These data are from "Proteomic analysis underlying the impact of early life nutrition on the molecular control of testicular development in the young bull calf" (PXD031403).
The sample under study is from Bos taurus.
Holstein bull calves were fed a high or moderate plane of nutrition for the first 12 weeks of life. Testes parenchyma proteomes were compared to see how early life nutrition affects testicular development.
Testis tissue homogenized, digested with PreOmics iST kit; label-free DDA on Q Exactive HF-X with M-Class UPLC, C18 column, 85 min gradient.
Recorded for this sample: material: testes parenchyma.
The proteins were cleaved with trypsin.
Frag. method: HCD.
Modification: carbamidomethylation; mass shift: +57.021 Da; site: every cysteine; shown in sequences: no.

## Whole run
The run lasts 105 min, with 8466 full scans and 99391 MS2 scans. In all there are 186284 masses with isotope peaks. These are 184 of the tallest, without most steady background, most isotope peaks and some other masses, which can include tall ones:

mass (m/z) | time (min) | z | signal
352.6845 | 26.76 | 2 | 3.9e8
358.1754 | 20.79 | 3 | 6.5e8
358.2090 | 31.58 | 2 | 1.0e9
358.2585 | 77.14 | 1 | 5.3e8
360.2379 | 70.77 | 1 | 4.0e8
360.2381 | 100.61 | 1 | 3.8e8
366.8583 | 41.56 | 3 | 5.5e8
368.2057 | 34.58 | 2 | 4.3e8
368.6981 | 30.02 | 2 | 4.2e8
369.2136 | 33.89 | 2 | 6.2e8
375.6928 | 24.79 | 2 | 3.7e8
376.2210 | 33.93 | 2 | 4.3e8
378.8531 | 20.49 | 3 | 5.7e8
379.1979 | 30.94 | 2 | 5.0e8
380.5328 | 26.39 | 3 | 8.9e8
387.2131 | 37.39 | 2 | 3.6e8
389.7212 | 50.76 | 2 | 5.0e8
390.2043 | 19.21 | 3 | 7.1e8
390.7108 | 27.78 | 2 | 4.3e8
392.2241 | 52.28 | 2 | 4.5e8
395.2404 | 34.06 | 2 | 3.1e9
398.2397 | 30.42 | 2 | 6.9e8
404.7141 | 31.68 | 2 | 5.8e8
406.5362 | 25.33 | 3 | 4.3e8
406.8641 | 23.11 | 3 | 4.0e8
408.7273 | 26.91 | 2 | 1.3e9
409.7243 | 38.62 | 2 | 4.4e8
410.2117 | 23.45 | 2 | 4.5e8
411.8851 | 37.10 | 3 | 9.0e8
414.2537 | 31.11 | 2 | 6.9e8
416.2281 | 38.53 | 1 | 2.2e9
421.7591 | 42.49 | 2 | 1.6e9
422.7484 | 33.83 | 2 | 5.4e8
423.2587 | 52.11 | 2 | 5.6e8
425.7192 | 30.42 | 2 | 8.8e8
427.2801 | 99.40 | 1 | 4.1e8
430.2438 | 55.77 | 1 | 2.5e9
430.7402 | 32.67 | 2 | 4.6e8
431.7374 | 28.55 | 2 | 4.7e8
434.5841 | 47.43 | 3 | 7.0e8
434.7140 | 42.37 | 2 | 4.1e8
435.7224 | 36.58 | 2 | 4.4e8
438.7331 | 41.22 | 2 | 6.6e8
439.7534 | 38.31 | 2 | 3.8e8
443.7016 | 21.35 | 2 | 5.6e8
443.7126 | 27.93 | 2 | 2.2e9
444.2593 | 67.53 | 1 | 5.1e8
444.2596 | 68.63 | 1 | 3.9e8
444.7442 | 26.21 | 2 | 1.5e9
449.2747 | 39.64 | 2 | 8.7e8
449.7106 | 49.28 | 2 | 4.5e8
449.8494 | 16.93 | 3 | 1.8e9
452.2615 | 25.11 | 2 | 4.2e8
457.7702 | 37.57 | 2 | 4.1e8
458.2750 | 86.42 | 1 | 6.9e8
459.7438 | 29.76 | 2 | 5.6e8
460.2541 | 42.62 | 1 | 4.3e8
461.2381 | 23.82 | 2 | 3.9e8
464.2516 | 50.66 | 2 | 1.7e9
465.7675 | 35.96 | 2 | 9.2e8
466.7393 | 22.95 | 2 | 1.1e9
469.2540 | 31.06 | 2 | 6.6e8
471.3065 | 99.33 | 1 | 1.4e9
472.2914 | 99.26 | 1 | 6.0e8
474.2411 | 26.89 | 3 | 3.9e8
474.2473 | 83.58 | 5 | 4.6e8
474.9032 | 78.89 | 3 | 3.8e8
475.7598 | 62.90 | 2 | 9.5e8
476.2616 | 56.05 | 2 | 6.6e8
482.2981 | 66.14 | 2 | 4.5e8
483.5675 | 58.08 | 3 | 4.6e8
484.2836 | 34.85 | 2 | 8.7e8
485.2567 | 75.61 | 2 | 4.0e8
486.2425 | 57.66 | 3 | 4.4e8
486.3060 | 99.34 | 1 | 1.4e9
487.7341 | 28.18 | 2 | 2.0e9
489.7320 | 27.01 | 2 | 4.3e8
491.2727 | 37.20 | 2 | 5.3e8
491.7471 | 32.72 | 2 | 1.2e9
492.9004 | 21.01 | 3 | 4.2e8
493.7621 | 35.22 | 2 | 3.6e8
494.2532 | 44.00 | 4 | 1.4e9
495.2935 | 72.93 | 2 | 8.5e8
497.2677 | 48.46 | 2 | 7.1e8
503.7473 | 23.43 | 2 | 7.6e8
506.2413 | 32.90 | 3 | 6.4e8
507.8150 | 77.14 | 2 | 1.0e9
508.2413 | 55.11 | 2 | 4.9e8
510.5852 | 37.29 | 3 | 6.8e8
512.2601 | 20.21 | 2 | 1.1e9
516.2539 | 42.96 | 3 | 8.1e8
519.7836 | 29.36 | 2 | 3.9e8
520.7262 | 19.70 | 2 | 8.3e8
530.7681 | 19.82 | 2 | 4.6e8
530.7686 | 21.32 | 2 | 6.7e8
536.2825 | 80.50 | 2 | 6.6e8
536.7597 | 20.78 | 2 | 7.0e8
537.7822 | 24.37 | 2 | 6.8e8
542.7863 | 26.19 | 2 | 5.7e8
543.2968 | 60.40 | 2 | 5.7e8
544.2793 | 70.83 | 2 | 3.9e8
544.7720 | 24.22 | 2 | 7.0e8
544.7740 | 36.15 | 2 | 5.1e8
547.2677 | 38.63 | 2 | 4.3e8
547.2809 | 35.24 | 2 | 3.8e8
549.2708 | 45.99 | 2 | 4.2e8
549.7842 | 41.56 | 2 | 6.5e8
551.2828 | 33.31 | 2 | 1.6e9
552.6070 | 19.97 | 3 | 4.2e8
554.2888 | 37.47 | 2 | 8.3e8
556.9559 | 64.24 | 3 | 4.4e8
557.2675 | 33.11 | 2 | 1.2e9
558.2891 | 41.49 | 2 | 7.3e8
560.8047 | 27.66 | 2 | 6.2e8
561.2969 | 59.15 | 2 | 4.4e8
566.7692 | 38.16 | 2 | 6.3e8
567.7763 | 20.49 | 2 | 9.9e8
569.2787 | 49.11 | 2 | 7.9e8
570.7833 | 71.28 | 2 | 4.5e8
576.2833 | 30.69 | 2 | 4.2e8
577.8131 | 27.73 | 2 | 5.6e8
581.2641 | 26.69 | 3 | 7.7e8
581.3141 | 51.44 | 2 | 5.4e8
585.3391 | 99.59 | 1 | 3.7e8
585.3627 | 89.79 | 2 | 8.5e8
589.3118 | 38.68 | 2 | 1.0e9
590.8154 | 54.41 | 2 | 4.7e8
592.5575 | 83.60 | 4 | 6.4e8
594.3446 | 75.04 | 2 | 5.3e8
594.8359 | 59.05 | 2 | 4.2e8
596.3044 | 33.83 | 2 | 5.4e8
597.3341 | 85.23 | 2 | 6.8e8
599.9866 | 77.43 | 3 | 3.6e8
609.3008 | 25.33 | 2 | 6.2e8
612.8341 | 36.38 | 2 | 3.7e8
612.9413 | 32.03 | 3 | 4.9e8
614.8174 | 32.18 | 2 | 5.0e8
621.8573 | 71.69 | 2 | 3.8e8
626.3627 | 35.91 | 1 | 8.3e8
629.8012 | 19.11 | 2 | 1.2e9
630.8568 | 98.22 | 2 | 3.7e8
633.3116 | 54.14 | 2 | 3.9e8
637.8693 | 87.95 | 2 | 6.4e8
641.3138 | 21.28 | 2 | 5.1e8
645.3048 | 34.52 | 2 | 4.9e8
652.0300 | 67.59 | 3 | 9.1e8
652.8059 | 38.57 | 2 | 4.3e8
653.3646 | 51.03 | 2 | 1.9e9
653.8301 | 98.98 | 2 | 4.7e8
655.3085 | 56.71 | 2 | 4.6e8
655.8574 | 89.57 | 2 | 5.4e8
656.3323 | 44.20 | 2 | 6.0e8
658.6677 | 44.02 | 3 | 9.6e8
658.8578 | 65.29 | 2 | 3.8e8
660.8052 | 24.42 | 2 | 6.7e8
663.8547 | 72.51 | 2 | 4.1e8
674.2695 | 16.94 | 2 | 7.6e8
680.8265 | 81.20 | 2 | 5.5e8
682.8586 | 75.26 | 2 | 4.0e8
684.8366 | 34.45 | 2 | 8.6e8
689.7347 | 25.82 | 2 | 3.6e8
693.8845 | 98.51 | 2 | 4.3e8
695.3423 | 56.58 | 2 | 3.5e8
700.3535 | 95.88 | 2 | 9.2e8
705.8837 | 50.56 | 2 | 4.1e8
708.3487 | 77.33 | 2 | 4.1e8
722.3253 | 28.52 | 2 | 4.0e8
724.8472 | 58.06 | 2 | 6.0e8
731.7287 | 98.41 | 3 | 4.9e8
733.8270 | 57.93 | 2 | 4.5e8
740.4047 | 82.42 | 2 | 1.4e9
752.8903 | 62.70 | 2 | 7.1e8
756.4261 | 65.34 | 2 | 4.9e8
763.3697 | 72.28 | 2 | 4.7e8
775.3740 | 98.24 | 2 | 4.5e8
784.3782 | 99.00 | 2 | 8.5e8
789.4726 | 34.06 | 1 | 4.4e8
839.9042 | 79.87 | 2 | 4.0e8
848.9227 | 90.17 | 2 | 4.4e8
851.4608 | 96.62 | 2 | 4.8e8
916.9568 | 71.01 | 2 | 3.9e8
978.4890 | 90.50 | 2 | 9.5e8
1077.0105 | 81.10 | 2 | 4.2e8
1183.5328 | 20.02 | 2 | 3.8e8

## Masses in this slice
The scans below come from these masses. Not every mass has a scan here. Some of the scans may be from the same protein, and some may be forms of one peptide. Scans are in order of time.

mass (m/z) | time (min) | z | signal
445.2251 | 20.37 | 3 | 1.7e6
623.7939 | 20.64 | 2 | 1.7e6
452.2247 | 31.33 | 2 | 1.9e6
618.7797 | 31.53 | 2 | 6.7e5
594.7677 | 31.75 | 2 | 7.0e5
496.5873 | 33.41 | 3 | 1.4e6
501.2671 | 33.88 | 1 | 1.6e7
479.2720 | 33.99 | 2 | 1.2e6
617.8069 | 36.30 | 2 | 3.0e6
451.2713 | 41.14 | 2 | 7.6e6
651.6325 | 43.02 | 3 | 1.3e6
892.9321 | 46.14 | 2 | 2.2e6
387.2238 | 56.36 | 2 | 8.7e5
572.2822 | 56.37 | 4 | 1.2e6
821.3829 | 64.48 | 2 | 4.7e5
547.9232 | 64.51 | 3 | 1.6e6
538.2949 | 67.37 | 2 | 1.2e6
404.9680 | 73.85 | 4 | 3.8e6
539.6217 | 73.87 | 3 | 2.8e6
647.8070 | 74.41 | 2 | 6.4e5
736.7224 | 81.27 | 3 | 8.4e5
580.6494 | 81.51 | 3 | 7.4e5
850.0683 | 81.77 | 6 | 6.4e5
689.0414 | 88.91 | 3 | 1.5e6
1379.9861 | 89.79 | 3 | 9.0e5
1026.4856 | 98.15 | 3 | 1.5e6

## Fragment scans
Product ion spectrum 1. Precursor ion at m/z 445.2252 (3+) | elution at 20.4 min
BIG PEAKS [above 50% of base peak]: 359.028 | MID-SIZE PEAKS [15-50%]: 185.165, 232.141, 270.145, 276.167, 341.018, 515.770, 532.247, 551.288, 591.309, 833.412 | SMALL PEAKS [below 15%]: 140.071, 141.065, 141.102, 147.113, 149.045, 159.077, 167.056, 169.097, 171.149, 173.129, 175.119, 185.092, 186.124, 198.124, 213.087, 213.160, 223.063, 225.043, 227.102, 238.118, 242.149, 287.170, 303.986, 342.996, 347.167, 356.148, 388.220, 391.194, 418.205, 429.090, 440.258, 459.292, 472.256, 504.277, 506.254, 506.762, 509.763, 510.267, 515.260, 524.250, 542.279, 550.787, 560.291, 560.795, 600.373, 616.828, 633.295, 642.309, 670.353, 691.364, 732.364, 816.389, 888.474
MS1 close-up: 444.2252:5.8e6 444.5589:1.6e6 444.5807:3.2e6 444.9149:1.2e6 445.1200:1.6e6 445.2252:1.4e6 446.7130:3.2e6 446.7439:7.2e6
Labelled peaks:
ion	m/z
y1 +R	175.119
y2 +T	276.167
y3 +D	391.194
y4 +L	504.277
y5 +S	591.309
y9^2+	524.250
b2 +TG	159.077
b3 +K	287.170
b6 +PEE	642.309
b2-H2O	141.065
b3-NH3	270.145
Best candidate: TGKPEETSLDTR
Assignment confidence: 0.99
Competing matches: none

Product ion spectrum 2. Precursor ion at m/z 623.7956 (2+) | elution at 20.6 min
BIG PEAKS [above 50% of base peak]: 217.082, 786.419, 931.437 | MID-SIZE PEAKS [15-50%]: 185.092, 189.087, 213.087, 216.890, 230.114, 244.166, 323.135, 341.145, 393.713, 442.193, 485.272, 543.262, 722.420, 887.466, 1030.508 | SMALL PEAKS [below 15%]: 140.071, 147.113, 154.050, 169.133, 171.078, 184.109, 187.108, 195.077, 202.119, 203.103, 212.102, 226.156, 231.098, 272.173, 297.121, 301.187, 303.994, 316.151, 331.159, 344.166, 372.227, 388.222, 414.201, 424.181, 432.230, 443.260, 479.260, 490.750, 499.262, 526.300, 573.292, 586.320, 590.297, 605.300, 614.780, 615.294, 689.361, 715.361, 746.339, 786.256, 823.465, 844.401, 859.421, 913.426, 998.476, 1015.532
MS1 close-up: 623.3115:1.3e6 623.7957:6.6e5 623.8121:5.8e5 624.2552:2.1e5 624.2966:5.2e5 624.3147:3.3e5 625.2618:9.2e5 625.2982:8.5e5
Labelled peaks:
ion	m/z
y1 +K	147.113
y4 +GPS	388.222
y5 +P	485.272
y6 +T	586.320
y7 +E	715.361
y8 +E	844.401
y9 +S	931.437
y10 +V	1030.508
b2 +SE	217.082
b3 +V	316.151
y9-H2O	913.426
a2	189.087
precursor-H2O^2+	614.780
Best candidate: SEVSEETPGPSK
Assignment confidence: 0.95
Competing matches: none
Probably co-isolated: ETQTPVM(ox)AQPK [z=2] - b2 231.098, y2 244.166, y3 372.227, y4 443.260, y5 590.297, y6 689.361, y7 786.419, y8 887.466

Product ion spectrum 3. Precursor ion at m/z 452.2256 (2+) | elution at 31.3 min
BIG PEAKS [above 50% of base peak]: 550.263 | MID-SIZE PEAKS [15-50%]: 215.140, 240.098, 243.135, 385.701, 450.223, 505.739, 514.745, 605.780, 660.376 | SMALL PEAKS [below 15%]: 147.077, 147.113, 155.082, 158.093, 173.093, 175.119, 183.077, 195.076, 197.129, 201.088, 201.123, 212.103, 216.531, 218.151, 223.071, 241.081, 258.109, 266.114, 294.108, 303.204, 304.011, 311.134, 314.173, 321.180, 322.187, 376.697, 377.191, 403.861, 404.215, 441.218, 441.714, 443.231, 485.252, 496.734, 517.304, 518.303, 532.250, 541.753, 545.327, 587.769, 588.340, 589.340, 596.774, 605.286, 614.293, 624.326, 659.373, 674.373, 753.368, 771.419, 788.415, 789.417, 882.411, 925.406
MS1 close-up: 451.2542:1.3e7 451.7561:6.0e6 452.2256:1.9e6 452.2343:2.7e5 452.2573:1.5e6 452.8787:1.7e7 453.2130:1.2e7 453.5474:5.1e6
Labelled peaks:
ion	m/z
y1 +K	147.113
y2 +A	218.151
b2 +EA	201.088
b3 +I	314.173
y2-NH3	201.123
y4-H2O	443.231
b2-H2O	183.077
a2	173.093
Best candidate: EAIENEAK
Assignment confidence: 0.30
Competing matches: none

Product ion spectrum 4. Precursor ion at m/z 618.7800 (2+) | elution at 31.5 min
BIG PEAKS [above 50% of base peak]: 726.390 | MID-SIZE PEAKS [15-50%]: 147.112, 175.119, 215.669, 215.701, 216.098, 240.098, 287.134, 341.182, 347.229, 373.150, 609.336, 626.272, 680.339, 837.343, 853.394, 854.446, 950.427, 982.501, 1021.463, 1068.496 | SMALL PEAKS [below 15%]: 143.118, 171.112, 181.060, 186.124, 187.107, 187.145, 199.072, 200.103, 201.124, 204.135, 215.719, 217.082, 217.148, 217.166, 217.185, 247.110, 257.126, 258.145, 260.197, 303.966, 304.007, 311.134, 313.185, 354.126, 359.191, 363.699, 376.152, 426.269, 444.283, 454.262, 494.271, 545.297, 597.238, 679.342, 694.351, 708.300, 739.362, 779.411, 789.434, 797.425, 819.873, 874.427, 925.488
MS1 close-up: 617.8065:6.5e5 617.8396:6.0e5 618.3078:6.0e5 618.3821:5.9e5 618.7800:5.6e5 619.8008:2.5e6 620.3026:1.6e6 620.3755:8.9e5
Labelled peaks:
ion	m/z
y1 +R	175.119
y6	708.300
y7 +E	837.343
y8 +L	950.427
y9 +A	1021.463
b2 +SQ	216.098
b3 +A	287.134
b2-NH3	199.072
b6-H2O	626.272
Best candidate: SQALEDDATMR
Assignment confidence: 0.99
Competing matches: none
Probably co-isolated: AALGAGAPSAPQAR [z=2] - b4 313.185, b8 609.336, y7 726.390, y8 797.425, y9 854.446, y10 925.488, y11 982.501

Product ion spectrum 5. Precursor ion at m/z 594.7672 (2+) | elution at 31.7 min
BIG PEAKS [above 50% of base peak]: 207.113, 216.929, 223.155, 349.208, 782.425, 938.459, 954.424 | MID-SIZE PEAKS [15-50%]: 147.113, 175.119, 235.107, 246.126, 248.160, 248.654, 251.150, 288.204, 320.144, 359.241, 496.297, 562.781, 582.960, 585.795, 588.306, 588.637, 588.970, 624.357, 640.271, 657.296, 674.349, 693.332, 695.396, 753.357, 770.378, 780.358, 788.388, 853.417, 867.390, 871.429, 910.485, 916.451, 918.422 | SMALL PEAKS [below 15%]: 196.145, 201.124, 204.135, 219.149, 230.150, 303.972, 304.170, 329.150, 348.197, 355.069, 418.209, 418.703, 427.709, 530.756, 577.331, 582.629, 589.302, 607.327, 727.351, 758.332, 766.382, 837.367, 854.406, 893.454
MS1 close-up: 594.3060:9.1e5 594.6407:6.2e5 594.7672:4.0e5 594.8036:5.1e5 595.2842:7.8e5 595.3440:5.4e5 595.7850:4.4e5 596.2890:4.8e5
Labelled peaks:
ion	m/z
y1 +R	175.119
y5	693.332
y6 +S	780.358
y7 +S	867.390
y8 +S	954.424
b2 +SF	235.107
a2	207.113
Best candidate: SFSSSENFQR
Assignment confidence: 0.99
Competing matches: none
Probably co-isolated: QQREDITQSAQHALR [z=3] - y2 288.204, y3 359.241, y4 496.297, y5 624.357, b5 657.296, y6 695.396, b6 770.378, y7 782.425, b7 871.429, y8 910.485

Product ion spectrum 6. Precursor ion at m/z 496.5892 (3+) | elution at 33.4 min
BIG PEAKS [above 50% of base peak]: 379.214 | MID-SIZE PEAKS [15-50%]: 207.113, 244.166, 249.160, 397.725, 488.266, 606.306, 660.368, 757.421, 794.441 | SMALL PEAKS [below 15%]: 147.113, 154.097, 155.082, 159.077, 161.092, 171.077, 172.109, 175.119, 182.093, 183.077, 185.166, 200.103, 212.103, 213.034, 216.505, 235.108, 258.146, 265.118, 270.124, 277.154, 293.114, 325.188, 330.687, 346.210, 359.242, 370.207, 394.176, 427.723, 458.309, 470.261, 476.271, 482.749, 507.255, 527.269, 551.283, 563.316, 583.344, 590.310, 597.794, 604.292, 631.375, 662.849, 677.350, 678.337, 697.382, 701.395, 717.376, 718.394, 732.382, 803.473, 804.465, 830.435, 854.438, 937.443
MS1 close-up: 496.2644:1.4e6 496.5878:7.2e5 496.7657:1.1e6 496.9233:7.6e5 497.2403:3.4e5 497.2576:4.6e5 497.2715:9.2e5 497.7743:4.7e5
Labelled peaks:
ion	m/z
y1 +K	147.113
y3 +AQ	346.210
y5 +EE	604.292
y6 +L	717.376
y7 +H	854.438
y7^2+	427.723
y9^2+ +AQ	527.269
y11^2+ +SA	606.306
y12^2+ +I	662.849
b2 +YI	277.154
b9^2+	507.255
y2-NH3	258.146
y8-H2O^2+	482.749
y11-NH3^2+	597.794
a2	249.160
Best candidate: YISAAQHLEEAQK
Assignment confidence: 0.99
Competing matches: none

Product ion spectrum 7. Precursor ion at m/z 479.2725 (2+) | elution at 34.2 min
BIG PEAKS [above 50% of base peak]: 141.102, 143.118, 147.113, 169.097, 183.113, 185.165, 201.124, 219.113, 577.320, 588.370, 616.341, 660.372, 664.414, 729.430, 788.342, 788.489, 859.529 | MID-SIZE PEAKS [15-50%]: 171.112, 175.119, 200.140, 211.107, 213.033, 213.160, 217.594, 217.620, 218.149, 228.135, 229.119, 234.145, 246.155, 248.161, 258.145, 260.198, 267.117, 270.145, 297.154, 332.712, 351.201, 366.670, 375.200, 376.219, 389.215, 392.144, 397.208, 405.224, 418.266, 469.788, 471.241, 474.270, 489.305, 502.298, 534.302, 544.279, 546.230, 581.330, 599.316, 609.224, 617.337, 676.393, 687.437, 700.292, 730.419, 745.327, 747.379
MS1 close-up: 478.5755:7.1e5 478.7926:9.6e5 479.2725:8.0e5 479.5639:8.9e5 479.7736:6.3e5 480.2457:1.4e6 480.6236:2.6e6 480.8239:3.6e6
Labelled peaks:
ion	m/z
y1 +K	147.113
y3 +NQ	389.215
y4 +I	502.298
y5 +N	616.341
y6 +L	729.430
b2 +EV	229.119
y2-NH3	258.145
y5-NH3	599.316
b2-H2O	211.107
a2	201.124
Best candidate: EVLNINQK
Assignment confidence: 0.99
Competing matches: none
Probably co-isolated: GSHPDDPASVVEAR [z=3] - y1 175.119, y2 246.155, y3 375.200, y4 474.270, b6 609.224, y6 660.372

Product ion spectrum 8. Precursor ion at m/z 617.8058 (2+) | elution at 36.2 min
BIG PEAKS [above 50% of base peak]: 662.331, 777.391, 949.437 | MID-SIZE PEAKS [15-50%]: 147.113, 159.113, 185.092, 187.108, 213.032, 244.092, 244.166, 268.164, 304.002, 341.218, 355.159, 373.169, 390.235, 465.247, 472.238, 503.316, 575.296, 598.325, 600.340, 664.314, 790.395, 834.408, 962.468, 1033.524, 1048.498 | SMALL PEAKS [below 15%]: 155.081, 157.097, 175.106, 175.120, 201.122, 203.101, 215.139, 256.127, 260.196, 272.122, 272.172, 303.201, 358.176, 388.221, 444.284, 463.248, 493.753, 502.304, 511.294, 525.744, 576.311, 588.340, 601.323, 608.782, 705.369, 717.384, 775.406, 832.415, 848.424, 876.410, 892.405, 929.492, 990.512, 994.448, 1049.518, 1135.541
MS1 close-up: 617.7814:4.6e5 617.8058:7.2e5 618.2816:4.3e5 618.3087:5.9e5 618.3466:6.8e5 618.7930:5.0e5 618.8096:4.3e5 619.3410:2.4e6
Labelled peaks:
ion	m/z
y1 +K	147.113
y7	777.391
y8 +D	892.405
y9 +G	949.437
y10 +V	1048.498
y11 +S	1135.541
b2 +VS	187.108
y6-H2O	662.331
b3-H2O	268.164
a2	159.113
int. VGD	272.122
Best candidate: VSVGDPNFQGSK
Assignment confidence: 0.99
Competing matches: none

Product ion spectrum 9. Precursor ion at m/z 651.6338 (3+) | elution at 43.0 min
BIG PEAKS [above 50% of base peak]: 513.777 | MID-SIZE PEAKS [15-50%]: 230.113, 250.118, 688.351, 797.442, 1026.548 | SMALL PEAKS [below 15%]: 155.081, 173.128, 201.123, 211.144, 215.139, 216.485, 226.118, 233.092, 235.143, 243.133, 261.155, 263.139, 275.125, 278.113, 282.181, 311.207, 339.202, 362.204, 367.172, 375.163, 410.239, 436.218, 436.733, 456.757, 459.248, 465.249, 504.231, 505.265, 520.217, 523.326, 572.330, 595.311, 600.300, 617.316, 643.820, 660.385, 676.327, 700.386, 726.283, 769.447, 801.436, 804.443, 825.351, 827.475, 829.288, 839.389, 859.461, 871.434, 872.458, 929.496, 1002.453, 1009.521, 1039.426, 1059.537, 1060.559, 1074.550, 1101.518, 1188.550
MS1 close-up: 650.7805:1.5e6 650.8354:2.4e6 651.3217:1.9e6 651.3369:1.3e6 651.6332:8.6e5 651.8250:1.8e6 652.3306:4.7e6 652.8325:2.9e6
Labelled peaks:
ion	m/z
y7	871.434
y7^2+	436.218
b6	726.283
b7 +V	825.351
Best candidate: AHQEMEVEQPCIQEPK
Assignment confidence: 0.55
Competing matches: QFKCQDDNVEGDRVSR - 0.05
The evidence is split between these peptides.
Probably co-isolated: ISVYYNEATGGK [z=2] - b2 201.123, y3 261.155, y4 362.204, y7 676.327, y8 839.389, y9 1002.453, y10 1101.518, y11 1188.550

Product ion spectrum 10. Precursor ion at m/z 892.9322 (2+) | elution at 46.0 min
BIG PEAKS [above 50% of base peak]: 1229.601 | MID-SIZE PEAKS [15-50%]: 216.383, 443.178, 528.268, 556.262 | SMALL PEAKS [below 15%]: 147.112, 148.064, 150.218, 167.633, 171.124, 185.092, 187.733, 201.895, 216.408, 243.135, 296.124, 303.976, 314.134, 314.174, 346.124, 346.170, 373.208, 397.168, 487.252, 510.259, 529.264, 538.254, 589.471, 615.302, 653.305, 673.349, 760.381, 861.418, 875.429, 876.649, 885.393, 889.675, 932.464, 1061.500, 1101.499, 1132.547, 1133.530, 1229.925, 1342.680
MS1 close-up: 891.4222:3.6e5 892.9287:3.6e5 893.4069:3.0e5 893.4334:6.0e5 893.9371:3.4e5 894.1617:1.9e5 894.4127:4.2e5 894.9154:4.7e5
Labelled peaks:
ion	m/z
y1 +K	147.112
y3 +PE	373.208
y4 +N	487.252
y6 +SV	673.349
y7 +S	760.381
y8 +T	861.418
y9 +A	932.464
y10 +E	1061.500
y11 +A	1132.547
y12 +P	1229.601
y12^2+	615.302
y13 +L	1342.680
b2 +PS	185.092
b3 +E	314.134
b4 +E	443.178
b5 +L	556.262
b6 +P	653.305
b3-H2O	296.124
b5-H2O	538.254
a5	528.268
int. EL	243.135
int. SEE	346.124
Best candidate: PSEELPAEATSSVNPEK
Assignment confidence: 0.99
Competing matches: none

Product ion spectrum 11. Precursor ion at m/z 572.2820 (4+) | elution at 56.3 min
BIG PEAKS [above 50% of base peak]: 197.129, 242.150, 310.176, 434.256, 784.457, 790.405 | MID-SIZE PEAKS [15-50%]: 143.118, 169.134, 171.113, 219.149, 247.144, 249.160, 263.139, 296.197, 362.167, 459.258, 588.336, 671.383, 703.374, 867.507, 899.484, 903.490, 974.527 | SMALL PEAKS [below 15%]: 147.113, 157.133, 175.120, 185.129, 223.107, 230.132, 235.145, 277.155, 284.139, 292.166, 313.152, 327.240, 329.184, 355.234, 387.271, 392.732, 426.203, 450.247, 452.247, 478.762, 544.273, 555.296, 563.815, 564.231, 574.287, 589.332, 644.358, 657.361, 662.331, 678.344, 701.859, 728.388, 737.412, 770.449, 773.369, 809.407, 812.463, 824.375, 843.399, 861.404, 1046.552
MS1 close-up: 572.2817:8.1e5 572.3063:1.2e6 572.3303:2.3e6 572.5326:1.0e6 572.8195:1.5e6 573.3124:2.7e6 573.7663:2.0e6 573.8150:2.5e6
Labelled peaks:
ion	m/z
y1 +K	147.113
y5	459.258
y5^2+	230.132
y6 +D	574.287
y8 +SY	824.375
b8-H2O	861.404
b10-NH3^2+	544.273
Best candidate: EISHDPSLKPWTASYDPGSAK
Assignment confidence: 0.60
Competing matches: none
Probably co-isolated: GLALSNSDVIR [z=2] - b2 171.113, y1 175.120, b3 242.150, b4 355.234, y3 387.271, y5 589.332, y6 703.374, y7 790.405, y8 903.490, y9 974.527

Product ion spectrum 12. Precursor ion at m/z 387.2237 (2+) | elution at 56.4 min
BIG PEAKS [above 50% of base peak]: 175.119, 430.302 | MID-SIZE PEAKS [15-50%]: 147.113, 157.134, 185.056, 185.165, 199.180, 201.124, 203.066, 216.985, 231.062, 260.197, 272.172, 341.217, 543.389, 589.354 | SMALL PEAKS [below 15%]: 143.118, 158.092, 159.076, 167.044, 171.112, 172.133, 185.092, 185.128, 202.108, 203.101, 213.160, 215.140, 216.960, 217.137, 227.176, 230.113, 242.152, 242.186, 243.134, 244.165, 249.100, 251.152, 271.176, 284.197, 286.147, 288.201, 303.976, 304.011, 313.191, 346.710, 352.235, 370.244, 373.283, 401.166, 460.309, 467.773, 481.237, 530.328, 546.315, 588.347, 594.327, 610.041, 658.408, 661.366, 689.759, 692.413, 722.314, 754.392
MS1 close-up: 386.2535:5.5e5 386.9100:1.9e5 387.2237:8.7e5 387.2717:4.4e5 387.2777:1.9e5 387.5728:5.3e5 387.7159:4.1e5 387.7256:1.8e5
Labelled peaks:
ion	m/z
y1 +K	147.113
y2 +L	260.197
y3 +L	373.283
y4 +G	430.302
y5 +I	543.389
y6 +D	658.408
b2 +DD	231.062
b4 +IG	401.166
y2-H2O	242.186
a2	203.066
int. IGL	284.197
Best candidate: DDIGLLK
Assignment confidence: 0.65
Competing matches: DDLGLLK - 0.35
These differ only by I and L, which have the same mass.

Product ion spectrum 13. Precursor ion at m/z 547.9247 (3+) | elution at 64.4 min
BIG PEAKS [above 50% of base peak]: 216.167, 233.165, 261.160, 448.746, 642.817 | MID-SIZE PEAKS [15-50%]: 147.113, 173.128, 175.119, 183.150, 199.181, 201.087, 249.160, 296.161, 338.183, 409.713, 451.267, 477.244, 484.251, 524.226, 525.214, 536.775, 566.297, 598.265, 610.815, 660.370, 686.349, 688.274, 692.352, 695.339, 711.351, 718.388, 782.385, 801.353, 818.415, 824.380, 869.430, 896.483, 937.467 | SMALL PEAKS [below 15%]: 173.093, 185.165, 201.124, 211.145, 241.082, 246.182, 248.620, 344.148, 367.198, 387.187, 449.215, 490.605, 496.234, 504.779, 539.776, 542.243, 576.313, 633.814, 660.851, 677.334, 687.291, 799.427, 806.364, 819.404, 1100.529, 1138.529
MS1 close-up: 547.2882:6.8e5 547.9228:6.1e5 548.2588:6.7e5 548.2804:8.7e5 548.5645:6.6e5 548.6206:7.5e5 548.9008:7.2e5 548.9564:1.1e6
Labelled peaks:
ion	m/z
y1 +R	175.119
y2 +Y	338.183
y3 +L	451.267
y4 +D	566.297
y5 +E	695.339
y6 +E	824.380
y7 +I	937.467
y8 +Y	1100.529
b4	542.243
y6-H2O	806.364
b2-NH3	241.082
b4-H2O	524.226
b4-NH3	525.214
b5-H2O	687.291
b5-NH3	688.274
b5-H2O^2+	344.148
b6-NH3	801.353
Best candidate: QEFHYIEEDLYR
Assignment confidence: 0.99
Competing matches: none

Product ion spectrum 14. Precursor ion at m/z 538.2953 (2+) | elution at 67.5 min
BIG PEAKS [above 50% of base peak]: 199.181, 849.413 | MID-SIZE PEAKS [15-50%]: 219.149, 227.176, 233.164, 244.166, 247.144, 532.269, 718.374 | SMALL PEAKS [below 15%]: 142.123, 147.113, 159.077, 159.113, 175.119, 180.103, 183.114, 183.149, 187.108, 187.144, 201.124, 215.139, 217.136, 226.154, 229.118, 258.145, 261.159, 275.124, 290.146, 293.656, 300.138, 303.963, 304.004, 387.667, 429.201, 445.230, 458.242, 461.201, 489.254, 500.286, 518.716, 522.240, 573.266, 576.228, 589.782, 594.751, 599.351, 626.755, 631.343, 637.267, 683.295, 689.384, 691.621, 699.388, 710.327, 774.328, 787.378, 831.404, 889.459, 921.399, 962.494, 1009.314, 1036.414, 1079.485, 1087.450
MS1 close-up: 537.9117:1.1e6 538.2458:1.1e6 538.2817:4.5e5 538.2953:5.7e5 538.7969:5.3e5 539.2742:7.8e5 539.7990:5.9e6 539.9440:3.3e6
Labelled peaks:
ion	m/z
y1 +R	175.119
y2 +D	290.146
y4 +LE	532.269
y5 +V	631.343
y6 +S	718.374
y7 +M	849.413
y8 +I	962.494
b2 +II	227.176
y7-H2O	831.404
a2	199.181
Best candidate: IIMSVLEDR
Assignment confidence: 0.99
Competing matches: none
Probably co-isolated: VFITDDFHDM(ox)MPK [z=3] - y1 147.113, y2 244.166, b2 247.144, y4 522.240, y5 637.267, y6 774.328, y7 921.399

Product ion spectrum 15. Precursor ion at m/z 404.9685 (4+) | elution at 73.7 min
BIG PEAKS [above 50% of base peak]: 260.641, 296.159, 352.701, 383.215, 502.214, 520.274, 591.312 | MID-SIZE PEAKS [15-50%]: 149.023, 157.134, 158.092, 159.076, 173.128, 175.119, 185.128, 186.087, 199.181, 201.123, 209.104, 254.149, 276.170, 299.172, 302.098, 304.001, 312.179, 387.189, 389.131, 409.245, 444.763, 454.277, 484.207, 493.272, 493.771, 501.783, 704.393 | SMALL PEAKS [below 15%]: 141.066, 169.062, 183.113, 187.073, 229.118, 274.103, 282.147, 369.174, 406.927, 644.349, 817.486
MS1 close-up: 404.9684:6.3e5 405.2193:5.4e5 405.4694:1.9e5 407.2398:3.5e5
Labelled peaks:
ion	m/z
y1 +R	175.119
y2 +H	312.179
y3 +A	383.215
y4 +H	520.274
y4^2+	260.641
y5 +A	591.312
y5^2+	296.159
y6 +I	704.393
y6^2+	352.701
y7 +L	817.486
y7^2+	409.245
y8^2+ +A	444.763
y9^2+ +N	501.783
b2 +LS	201.123
b4 +AD	387.189
b5 +D	502.214
y1-NH3	158.092
y9-NH3^2+	493.272
b2-H2O	183.113
b3-H2O	254.149
b4-H2O	369.174
b5-H2O	484.207
a2	173.128
int. SA-H2O	141.066
int. AL-CO	157.134
int. SA	159.076
int. AL	185.128
int. NA	186.087
int. AD	187.073
int. AH	209.104
int. DL	229.118
int. SAD	274.103
int. LNA	299.172
int. ADD	302.098
int. SADD	389.131
y9-NH3^2+ iso1	493.771
Best candidate: LSADDLNALIAHAHR
Assignment confidence: 0.99
Competing matches: none

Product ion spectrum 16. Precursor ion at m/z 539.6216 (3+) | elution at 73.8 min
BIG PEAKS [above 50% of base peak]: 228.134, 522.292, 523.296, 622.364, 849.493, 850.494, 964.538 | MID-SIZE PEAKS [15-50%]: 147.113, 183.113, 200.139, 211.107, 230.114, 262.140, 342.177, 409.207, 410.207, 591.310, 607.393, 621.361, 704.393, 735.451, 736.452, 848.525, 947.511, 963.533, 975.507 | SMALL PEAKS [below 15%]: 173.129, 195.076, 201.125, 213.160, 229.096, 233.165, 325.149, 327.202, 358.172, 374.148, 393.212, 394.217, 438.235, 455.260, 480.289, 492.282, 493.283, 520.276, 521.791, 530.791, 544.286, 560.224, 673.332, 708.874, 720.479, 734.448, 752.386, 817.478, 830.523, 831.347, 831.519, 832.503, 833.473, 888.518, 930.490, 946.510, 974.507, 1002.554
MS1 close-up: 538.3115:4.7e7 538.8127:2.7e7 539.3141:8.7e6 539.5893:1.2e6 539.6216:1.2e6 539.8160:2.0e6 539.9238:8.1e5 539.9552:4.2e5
The same neutral mass as scan 15, in a different charge state and at about the same time. Recurring here: scan 15's b2, y4, y5, y6 and y7.
Labelled peaks:
ion	m/z
y4	520.276
y5 +A	591.310
y6 +I	704.393
y7 +L	817.478
y8 +A	888.518
y9 +N	1002.554
y13^2+	708.874
y14^2+ +S	752.386
b2 +LS	201.125
b2-H2O	183.113
a2	173.129
Best candidate: LSADDLNALIAHAHR
Assignment confidence: 0.90
Competing matches: none
Probably co-isolated: LNNLVLFDK [z=2] - y1 147.113, b2 228.134, y2 262.140, b3 342.177, y3 409.207, b4 455.260, y4 522.292, y5 621.361, y6 734.448

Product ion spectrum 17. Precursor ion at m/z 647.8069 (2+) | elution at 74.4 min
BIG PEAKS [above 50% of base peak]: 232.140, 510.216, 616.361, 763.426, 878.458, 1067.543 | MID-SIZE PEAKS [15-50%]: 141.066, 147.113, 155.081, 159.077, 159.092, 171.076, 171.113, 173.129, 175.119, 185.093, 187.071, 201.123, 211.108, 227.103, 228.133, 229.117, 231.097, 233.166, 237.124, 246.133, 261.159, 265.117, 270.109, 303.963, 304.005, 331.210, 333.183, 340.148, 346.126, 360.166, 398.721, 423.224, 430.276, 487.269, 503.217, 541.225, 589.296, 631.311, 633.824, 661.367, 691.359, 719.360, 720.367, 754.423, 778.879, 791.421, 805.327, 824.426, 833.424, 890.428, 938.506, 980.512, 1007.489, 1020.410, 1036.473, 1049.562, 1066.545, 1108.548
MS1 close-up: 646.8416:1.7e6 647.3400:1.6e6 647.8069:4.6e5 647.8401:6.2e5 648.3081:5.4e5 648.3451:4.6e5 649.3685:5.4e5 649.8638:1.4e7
Labelled peaks:
ion	m/z
y1 +R	175.119
y2 +G	232.140
y3 +V	331.210
y4 +V	430.276
y5 +W	616.361
y6 +F	763.426
y7 +D	878.458
y8 +E	1007.489
y9 +T	1108.548
b2 +GE	187.071
b3-H2O	270.109
a2	159.077
int. TED	346.126
Imm-W	159.092
Best candidate: GETEDFWVVGR
Assignment confidence: 0.99
Competing matches: none

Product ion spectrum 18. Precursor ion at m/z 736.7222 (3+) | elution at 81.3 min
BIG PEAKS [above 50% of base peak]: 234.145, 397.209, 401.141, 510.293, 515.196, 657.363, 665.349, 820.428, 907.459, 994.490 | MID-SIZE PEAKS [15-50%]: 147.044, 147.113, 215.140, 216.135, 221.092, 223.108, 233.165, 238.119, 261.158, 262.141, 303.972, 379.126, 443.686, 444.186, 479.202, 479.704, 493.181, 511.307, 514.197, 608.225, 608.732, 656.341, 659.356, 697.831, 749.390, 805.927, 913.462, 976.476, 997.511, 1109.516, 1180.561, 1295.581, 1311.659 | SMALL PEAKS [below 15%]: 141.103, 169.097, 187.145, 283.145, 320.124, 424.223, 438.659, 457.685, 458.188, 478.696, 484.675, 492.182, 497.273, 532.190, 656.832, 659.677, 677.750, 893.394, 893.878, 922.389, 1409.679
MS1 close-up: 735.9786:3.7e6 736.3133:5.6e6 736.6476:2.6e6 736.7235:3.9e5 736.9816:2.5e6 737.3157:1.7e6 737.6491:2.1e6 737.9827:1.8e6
Labelled peaks:
ion	m/z
y1 +K	147.113
y2 +D	262.141
y11	1311.659
y13^2+ +SV	749.390
y14^2+ +I	805.927
y18^2+	997.511
y18^3+	665.349
b2 +IT	215.140
a2	187.145
Best candidate: ITPASQISVPDLLRPNEDDK
Assignment confidence: 0.90
Competing matches: none

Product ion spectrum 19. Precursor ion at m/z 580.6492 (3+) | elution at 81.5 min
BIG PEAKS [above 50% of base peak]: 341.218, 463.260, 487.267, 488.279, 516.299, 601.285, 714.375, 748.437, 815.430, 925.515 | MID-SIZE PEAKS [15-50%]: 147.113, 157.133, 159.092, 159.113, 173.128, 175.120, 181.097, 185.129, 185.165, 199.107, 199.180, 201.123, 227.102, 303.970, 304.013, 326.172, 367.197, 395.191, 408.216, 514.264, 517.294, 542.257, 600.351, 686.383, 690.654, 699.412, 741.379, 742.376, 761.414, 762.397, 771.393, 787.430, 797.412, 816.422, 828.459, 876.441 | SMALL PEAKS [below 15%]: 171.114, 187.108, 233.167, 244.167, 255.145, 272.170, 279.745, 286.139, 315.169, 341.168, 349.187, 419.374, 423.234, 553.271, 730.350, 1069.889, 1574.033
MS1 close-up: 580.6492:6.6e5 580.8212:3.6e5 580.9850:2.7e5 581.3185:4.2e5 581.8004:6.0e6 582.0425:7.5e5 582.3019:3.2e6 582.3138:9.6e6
Labelled peaks:
ion	m/z
y1 +K	147.113
y4 +PGW	487.267
y5 +L	600.351
y6 +V	699.412
y7 +E	828.459
y8 +P	925.515
y8^2+	463.260
b4	514.264
b5 +S	601.285
b6 +I	714.375
b7 +T	815.430
b7^2+	408.216
b14^2+	797.412
a6	686.383
a7	787.430
int. TP-CO	171.114
int. SI-CO	173.128
int. TP-H2O	181.097
int. TP	199.107
int. SI	201.123
int. PE	227.102
int. PEV	326.172
Imm-W	159.092
Best candidate: RELDSITPEVLPGWK
Assignment confidence: 0.99
Competing matches: none

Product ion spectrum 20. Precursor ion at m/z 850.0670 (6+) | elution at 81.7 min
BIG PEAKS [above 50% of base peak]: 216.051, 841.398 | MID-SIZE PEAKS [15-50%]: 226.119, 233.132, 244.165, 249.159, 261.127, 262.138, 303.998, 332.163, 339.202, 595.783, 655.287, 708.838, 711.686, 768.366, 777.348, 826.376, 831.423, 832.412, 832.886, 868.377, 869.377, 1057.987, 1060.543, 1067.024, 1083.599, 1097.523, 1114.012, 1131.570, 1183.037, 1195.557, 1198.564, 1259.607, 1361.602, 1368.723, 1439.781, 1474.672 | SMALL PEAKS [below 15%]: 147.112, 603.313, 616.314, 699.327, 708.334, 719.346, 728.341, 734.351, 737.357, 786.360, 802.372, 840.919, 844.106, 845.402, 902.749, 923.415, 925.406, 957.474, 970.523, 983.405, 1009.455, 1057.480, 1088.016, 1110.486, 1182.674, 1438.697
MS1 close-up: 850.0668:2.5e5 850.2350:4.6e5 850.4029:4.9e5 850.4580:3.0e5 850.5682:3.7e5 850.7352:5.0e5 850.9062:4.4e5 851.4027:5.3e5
Labelled peaks: none made
Best candidate: unknown

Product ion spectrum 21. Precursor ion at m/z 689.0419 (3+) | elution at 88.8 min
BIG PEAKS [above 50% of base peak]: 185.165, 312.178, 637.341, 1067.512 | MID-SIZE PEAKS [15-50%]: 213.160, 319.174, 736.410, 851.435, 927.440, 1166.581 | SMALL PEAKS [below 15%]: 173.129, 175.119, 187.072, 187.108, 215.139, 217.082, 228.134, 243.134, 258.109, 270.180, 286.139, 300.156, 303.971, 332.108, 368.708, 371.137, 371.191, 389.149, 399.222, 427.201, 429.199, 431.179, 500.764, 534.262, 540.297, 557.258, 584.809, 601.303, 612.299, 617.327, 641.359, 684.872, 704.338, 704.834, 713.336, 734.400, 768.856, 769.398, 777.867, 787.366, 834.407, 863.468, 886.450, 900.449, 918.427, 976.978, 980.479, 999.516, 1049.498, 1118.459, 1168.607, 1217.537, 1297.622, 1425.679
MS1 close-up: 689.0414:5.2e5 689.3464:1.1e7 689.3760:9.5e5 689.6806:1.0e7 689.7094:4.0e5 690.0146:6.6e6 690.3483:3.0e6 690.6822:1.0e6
Labelled peaks:
ion	m/z
y6	617.327
y8 +FV	863.468
y9^2+ +H	500.764
y11 +PA	1168.607
y11^2+	584.809
y12^2+ +I	641.359
y13^2+ +S	684.872
y14^2+ +V	734.400
b2 +EL	243.134
y6-H2O^2+	300.156
a2	215.139
Best candidate: ELLNQVSIPAHFVALNGDK
Assignment confidence: 0.90
Competing matches: none
Probably co-isolated: IVGELEQMVSEDVPLDHR [z=3] - y1 175.119, b2 213.160, b3 270.180, y2 312.178, b4 399.222, y3 427.201, y5 637.341, y6 736.410, y7 851.435, b8 900.449, y8 980.479, b9 999.516, y9 1067.512, y10 1166.581, y11 1297.622, y12 1425.679

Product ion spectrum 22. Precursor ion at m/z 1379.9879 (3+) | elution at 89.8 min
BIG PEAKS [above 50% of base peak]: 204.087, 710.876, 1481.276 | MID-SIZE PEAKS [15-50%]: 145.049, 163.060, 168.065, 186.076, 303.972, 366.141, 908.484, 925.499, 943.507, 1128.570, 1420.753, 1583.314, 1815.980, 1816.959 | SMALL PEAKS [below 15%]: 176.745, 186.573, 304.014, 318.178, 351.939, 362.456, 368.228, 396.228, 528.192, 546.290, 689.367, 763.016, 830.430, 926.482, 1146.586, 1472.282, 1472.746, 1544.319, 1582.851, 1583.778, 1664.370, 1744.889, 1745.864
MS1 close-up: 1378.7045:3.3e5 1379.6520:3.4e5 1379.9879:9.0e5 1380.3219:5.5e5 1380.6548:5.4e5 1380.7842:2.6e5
Labelled peaks:
ion	m/z
y3 +GNK	318.178
y5 +LD	546.290
y13	1420.753
y13^2+	710.876
y17	1815.980
y17^2+	908.484
b8	830.430
b9 +I	943.507
b9-H2O	925.499
b9-NH3	926.482
b18-NH3	1816.959
ox HexNAc-2H2O	168.065
ox HexNAc-H2O	186.076
ox HexNAc	204.087
ox HexHexNAc	366.141
ox Hex2HexNAc	528.192
Y1^2+	1481.276
Y4^2+	1744.889
int. IPQG	396.228
Best candidate: IADTN(HexNAc2Hex6)ITTIPQGLPPSLTELHLDGNK selected as M+1
Assignment confidence: 0.90
Competing matches: none

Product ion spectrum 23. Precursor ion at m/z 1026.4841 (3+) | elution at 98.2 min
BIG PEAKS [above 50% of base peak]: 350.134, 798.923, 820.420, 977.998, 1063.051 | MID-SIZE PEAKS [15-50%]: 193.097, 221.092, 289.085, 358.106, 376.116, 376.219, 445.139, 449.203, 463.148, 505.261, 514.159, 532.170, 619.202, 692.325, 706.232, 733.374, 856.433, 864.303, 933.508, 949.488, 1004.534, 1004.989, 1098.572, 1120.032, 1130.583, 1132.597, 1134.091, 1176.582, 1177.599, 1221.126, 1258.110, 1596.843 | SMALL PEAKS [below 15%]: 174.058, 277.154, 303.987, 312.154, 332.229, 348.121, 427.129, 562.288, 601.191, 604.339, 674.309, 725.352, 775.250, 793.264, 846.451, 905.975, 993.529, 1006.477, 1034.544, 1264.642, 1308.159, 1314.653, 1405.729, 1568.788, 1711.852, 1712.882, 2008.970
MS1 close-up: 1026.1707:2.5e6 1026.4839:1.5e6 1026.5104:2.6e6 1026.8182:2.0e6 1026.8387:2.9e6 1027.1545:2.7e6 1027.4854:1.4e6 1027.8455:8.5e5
Labelled peaks:
ion	m/z
y3 +TQK	376.219
y4 +E	505.261
y5 +V	604.339
y6 +E	733.374
y7 +I	846.451
y8 +F	993.529
y9 +H	1130.583
y13	1596.843
y13^2+	798.923
y14 +D	1711.852
y14^2+	856.433
y15^2+ +V	905.975
y16^2+ +S	949.488
y17^2+ +G	977.998
y18^2+ +L	1034.544
y19^2+ +G	1063.051
y20^2+ +A	1098.572
y21^2+ +A	1134.091
y22^2+ +S	1177.599
y23^2+ +S	1221.126
y24^2+ +S	1264.642
y25^2+ +S	1308.159
b1 +(ac)-M	174.058
b2 +D	289.085
b3 +S	376.116
b4 +S	463.148
b3-H2O	358.106
b4-H2O	445.139
b5-H2O	532.170
b6-H2O	619.202
b7-H2O	706.232
b8-H2O	793.264
b9-H2O	864.303
a3	348.121
int. VDP	312.154
Best candidate: (ac)-MDSSSSSSAAGLGSVDPQLQHFIEVETQK
Assignment confidence: 0.99
Competing matches: none

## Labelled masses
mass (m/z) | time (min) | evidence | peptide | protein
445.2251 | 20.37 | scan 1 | TGKPEETSLDTR | RTF2
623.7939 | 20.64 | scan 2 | SEVSEETPGPSK | RTF2
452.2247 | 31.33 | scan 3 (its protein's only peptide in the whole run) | EAIENEAK (only a guess) | CCDC30, if the peptide is right (rests on one peptide)
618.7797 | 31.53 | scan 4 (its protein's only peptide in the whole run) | SQALEDDATMR | MLH1 (rests on one peptide)
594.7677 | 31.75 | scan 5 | SFSSSENFQR | RBM7
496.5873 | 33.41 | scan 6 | YISAAQHLEEAQK | ZW10
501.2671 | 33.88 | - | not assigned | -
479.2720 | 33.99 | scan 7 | EVLNINQK | C2
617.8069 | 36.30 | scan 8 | VSVGDPNFQGSK | C2
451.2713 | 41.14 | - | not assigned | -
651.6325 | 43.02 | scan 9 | AHQEMEVEQPCIQEPK (uncertain) | SCAF4, if the peptide is right
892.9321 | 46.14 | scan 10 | PSEELPAEATSSVNPEK | SCAF4
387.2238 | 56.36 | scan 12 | DDIGLLK (I or L uncertain) | ZW10
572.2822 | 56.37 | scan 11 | EISHDPSLKPWTASYDPGSAK (uncertain) | CA3, if the peptide is right
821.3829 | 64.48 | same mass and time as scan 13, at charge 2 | QEFHYIEEDLYR | GOLGA5
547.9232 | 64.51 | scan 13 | QEFHYIEEDLYR | GOLGA5
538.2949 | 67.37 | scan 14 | IIMSVLEDR | C2
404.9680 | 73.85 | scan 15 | LSADDLNALIAHAHR | IMMT
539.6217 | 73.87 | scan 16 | LSADDLNALIAHAHR | IMMT
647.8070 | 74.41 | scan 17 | GETEDFWVVGR | VARS2
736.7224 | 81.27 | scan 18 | ITPASQISVPDLLRPNEDDK | ZW10
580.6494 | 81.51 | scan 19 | RELDSITPEVLPGWK | IMMT
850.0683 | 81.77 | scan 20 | not assigned | -
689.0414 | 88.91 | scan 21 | ELLNQVSIPAHFVALNGDK | C2
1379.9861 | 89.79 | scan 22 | IADTN(HexNAc2Hex6)ITTIPQGLPPSLTELHLDGNK selected as M+1 | DCN
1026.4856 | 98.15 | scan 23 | (ac)-MDSSSSSSAAGLGSVDPQLQHFIEVETQK | TIMM8A

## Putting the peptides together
- Scans 1 and 2: 2 peptides of Replication termination factor 2 (RTF2, Q0VCR1). These scans cover residues 211-222 and 225-236 of its 299 residues.
- Scans 6, 12 and 18: 3 peptides of Centromere/kinetochore protein zw10 homolog (ZW10, A0AAF6DLP6). These scans cover residues 68-74, 131-143 and 425-444 of its 785 residues.
- Scans 7, 8, 14 and 21: 4 peptides of Complement C2 (C2, Q3SYW2). These scans cover residues 305-313, 395-402, 521-532 and 607-625 of its 750 residues.
- Scans 15, 16 and 19: 2 peptides of MICOS complex subunit MIC60 (IMMT, F1MXX0). These scans cover residues 360-374 and 380-394 of its 749 residues.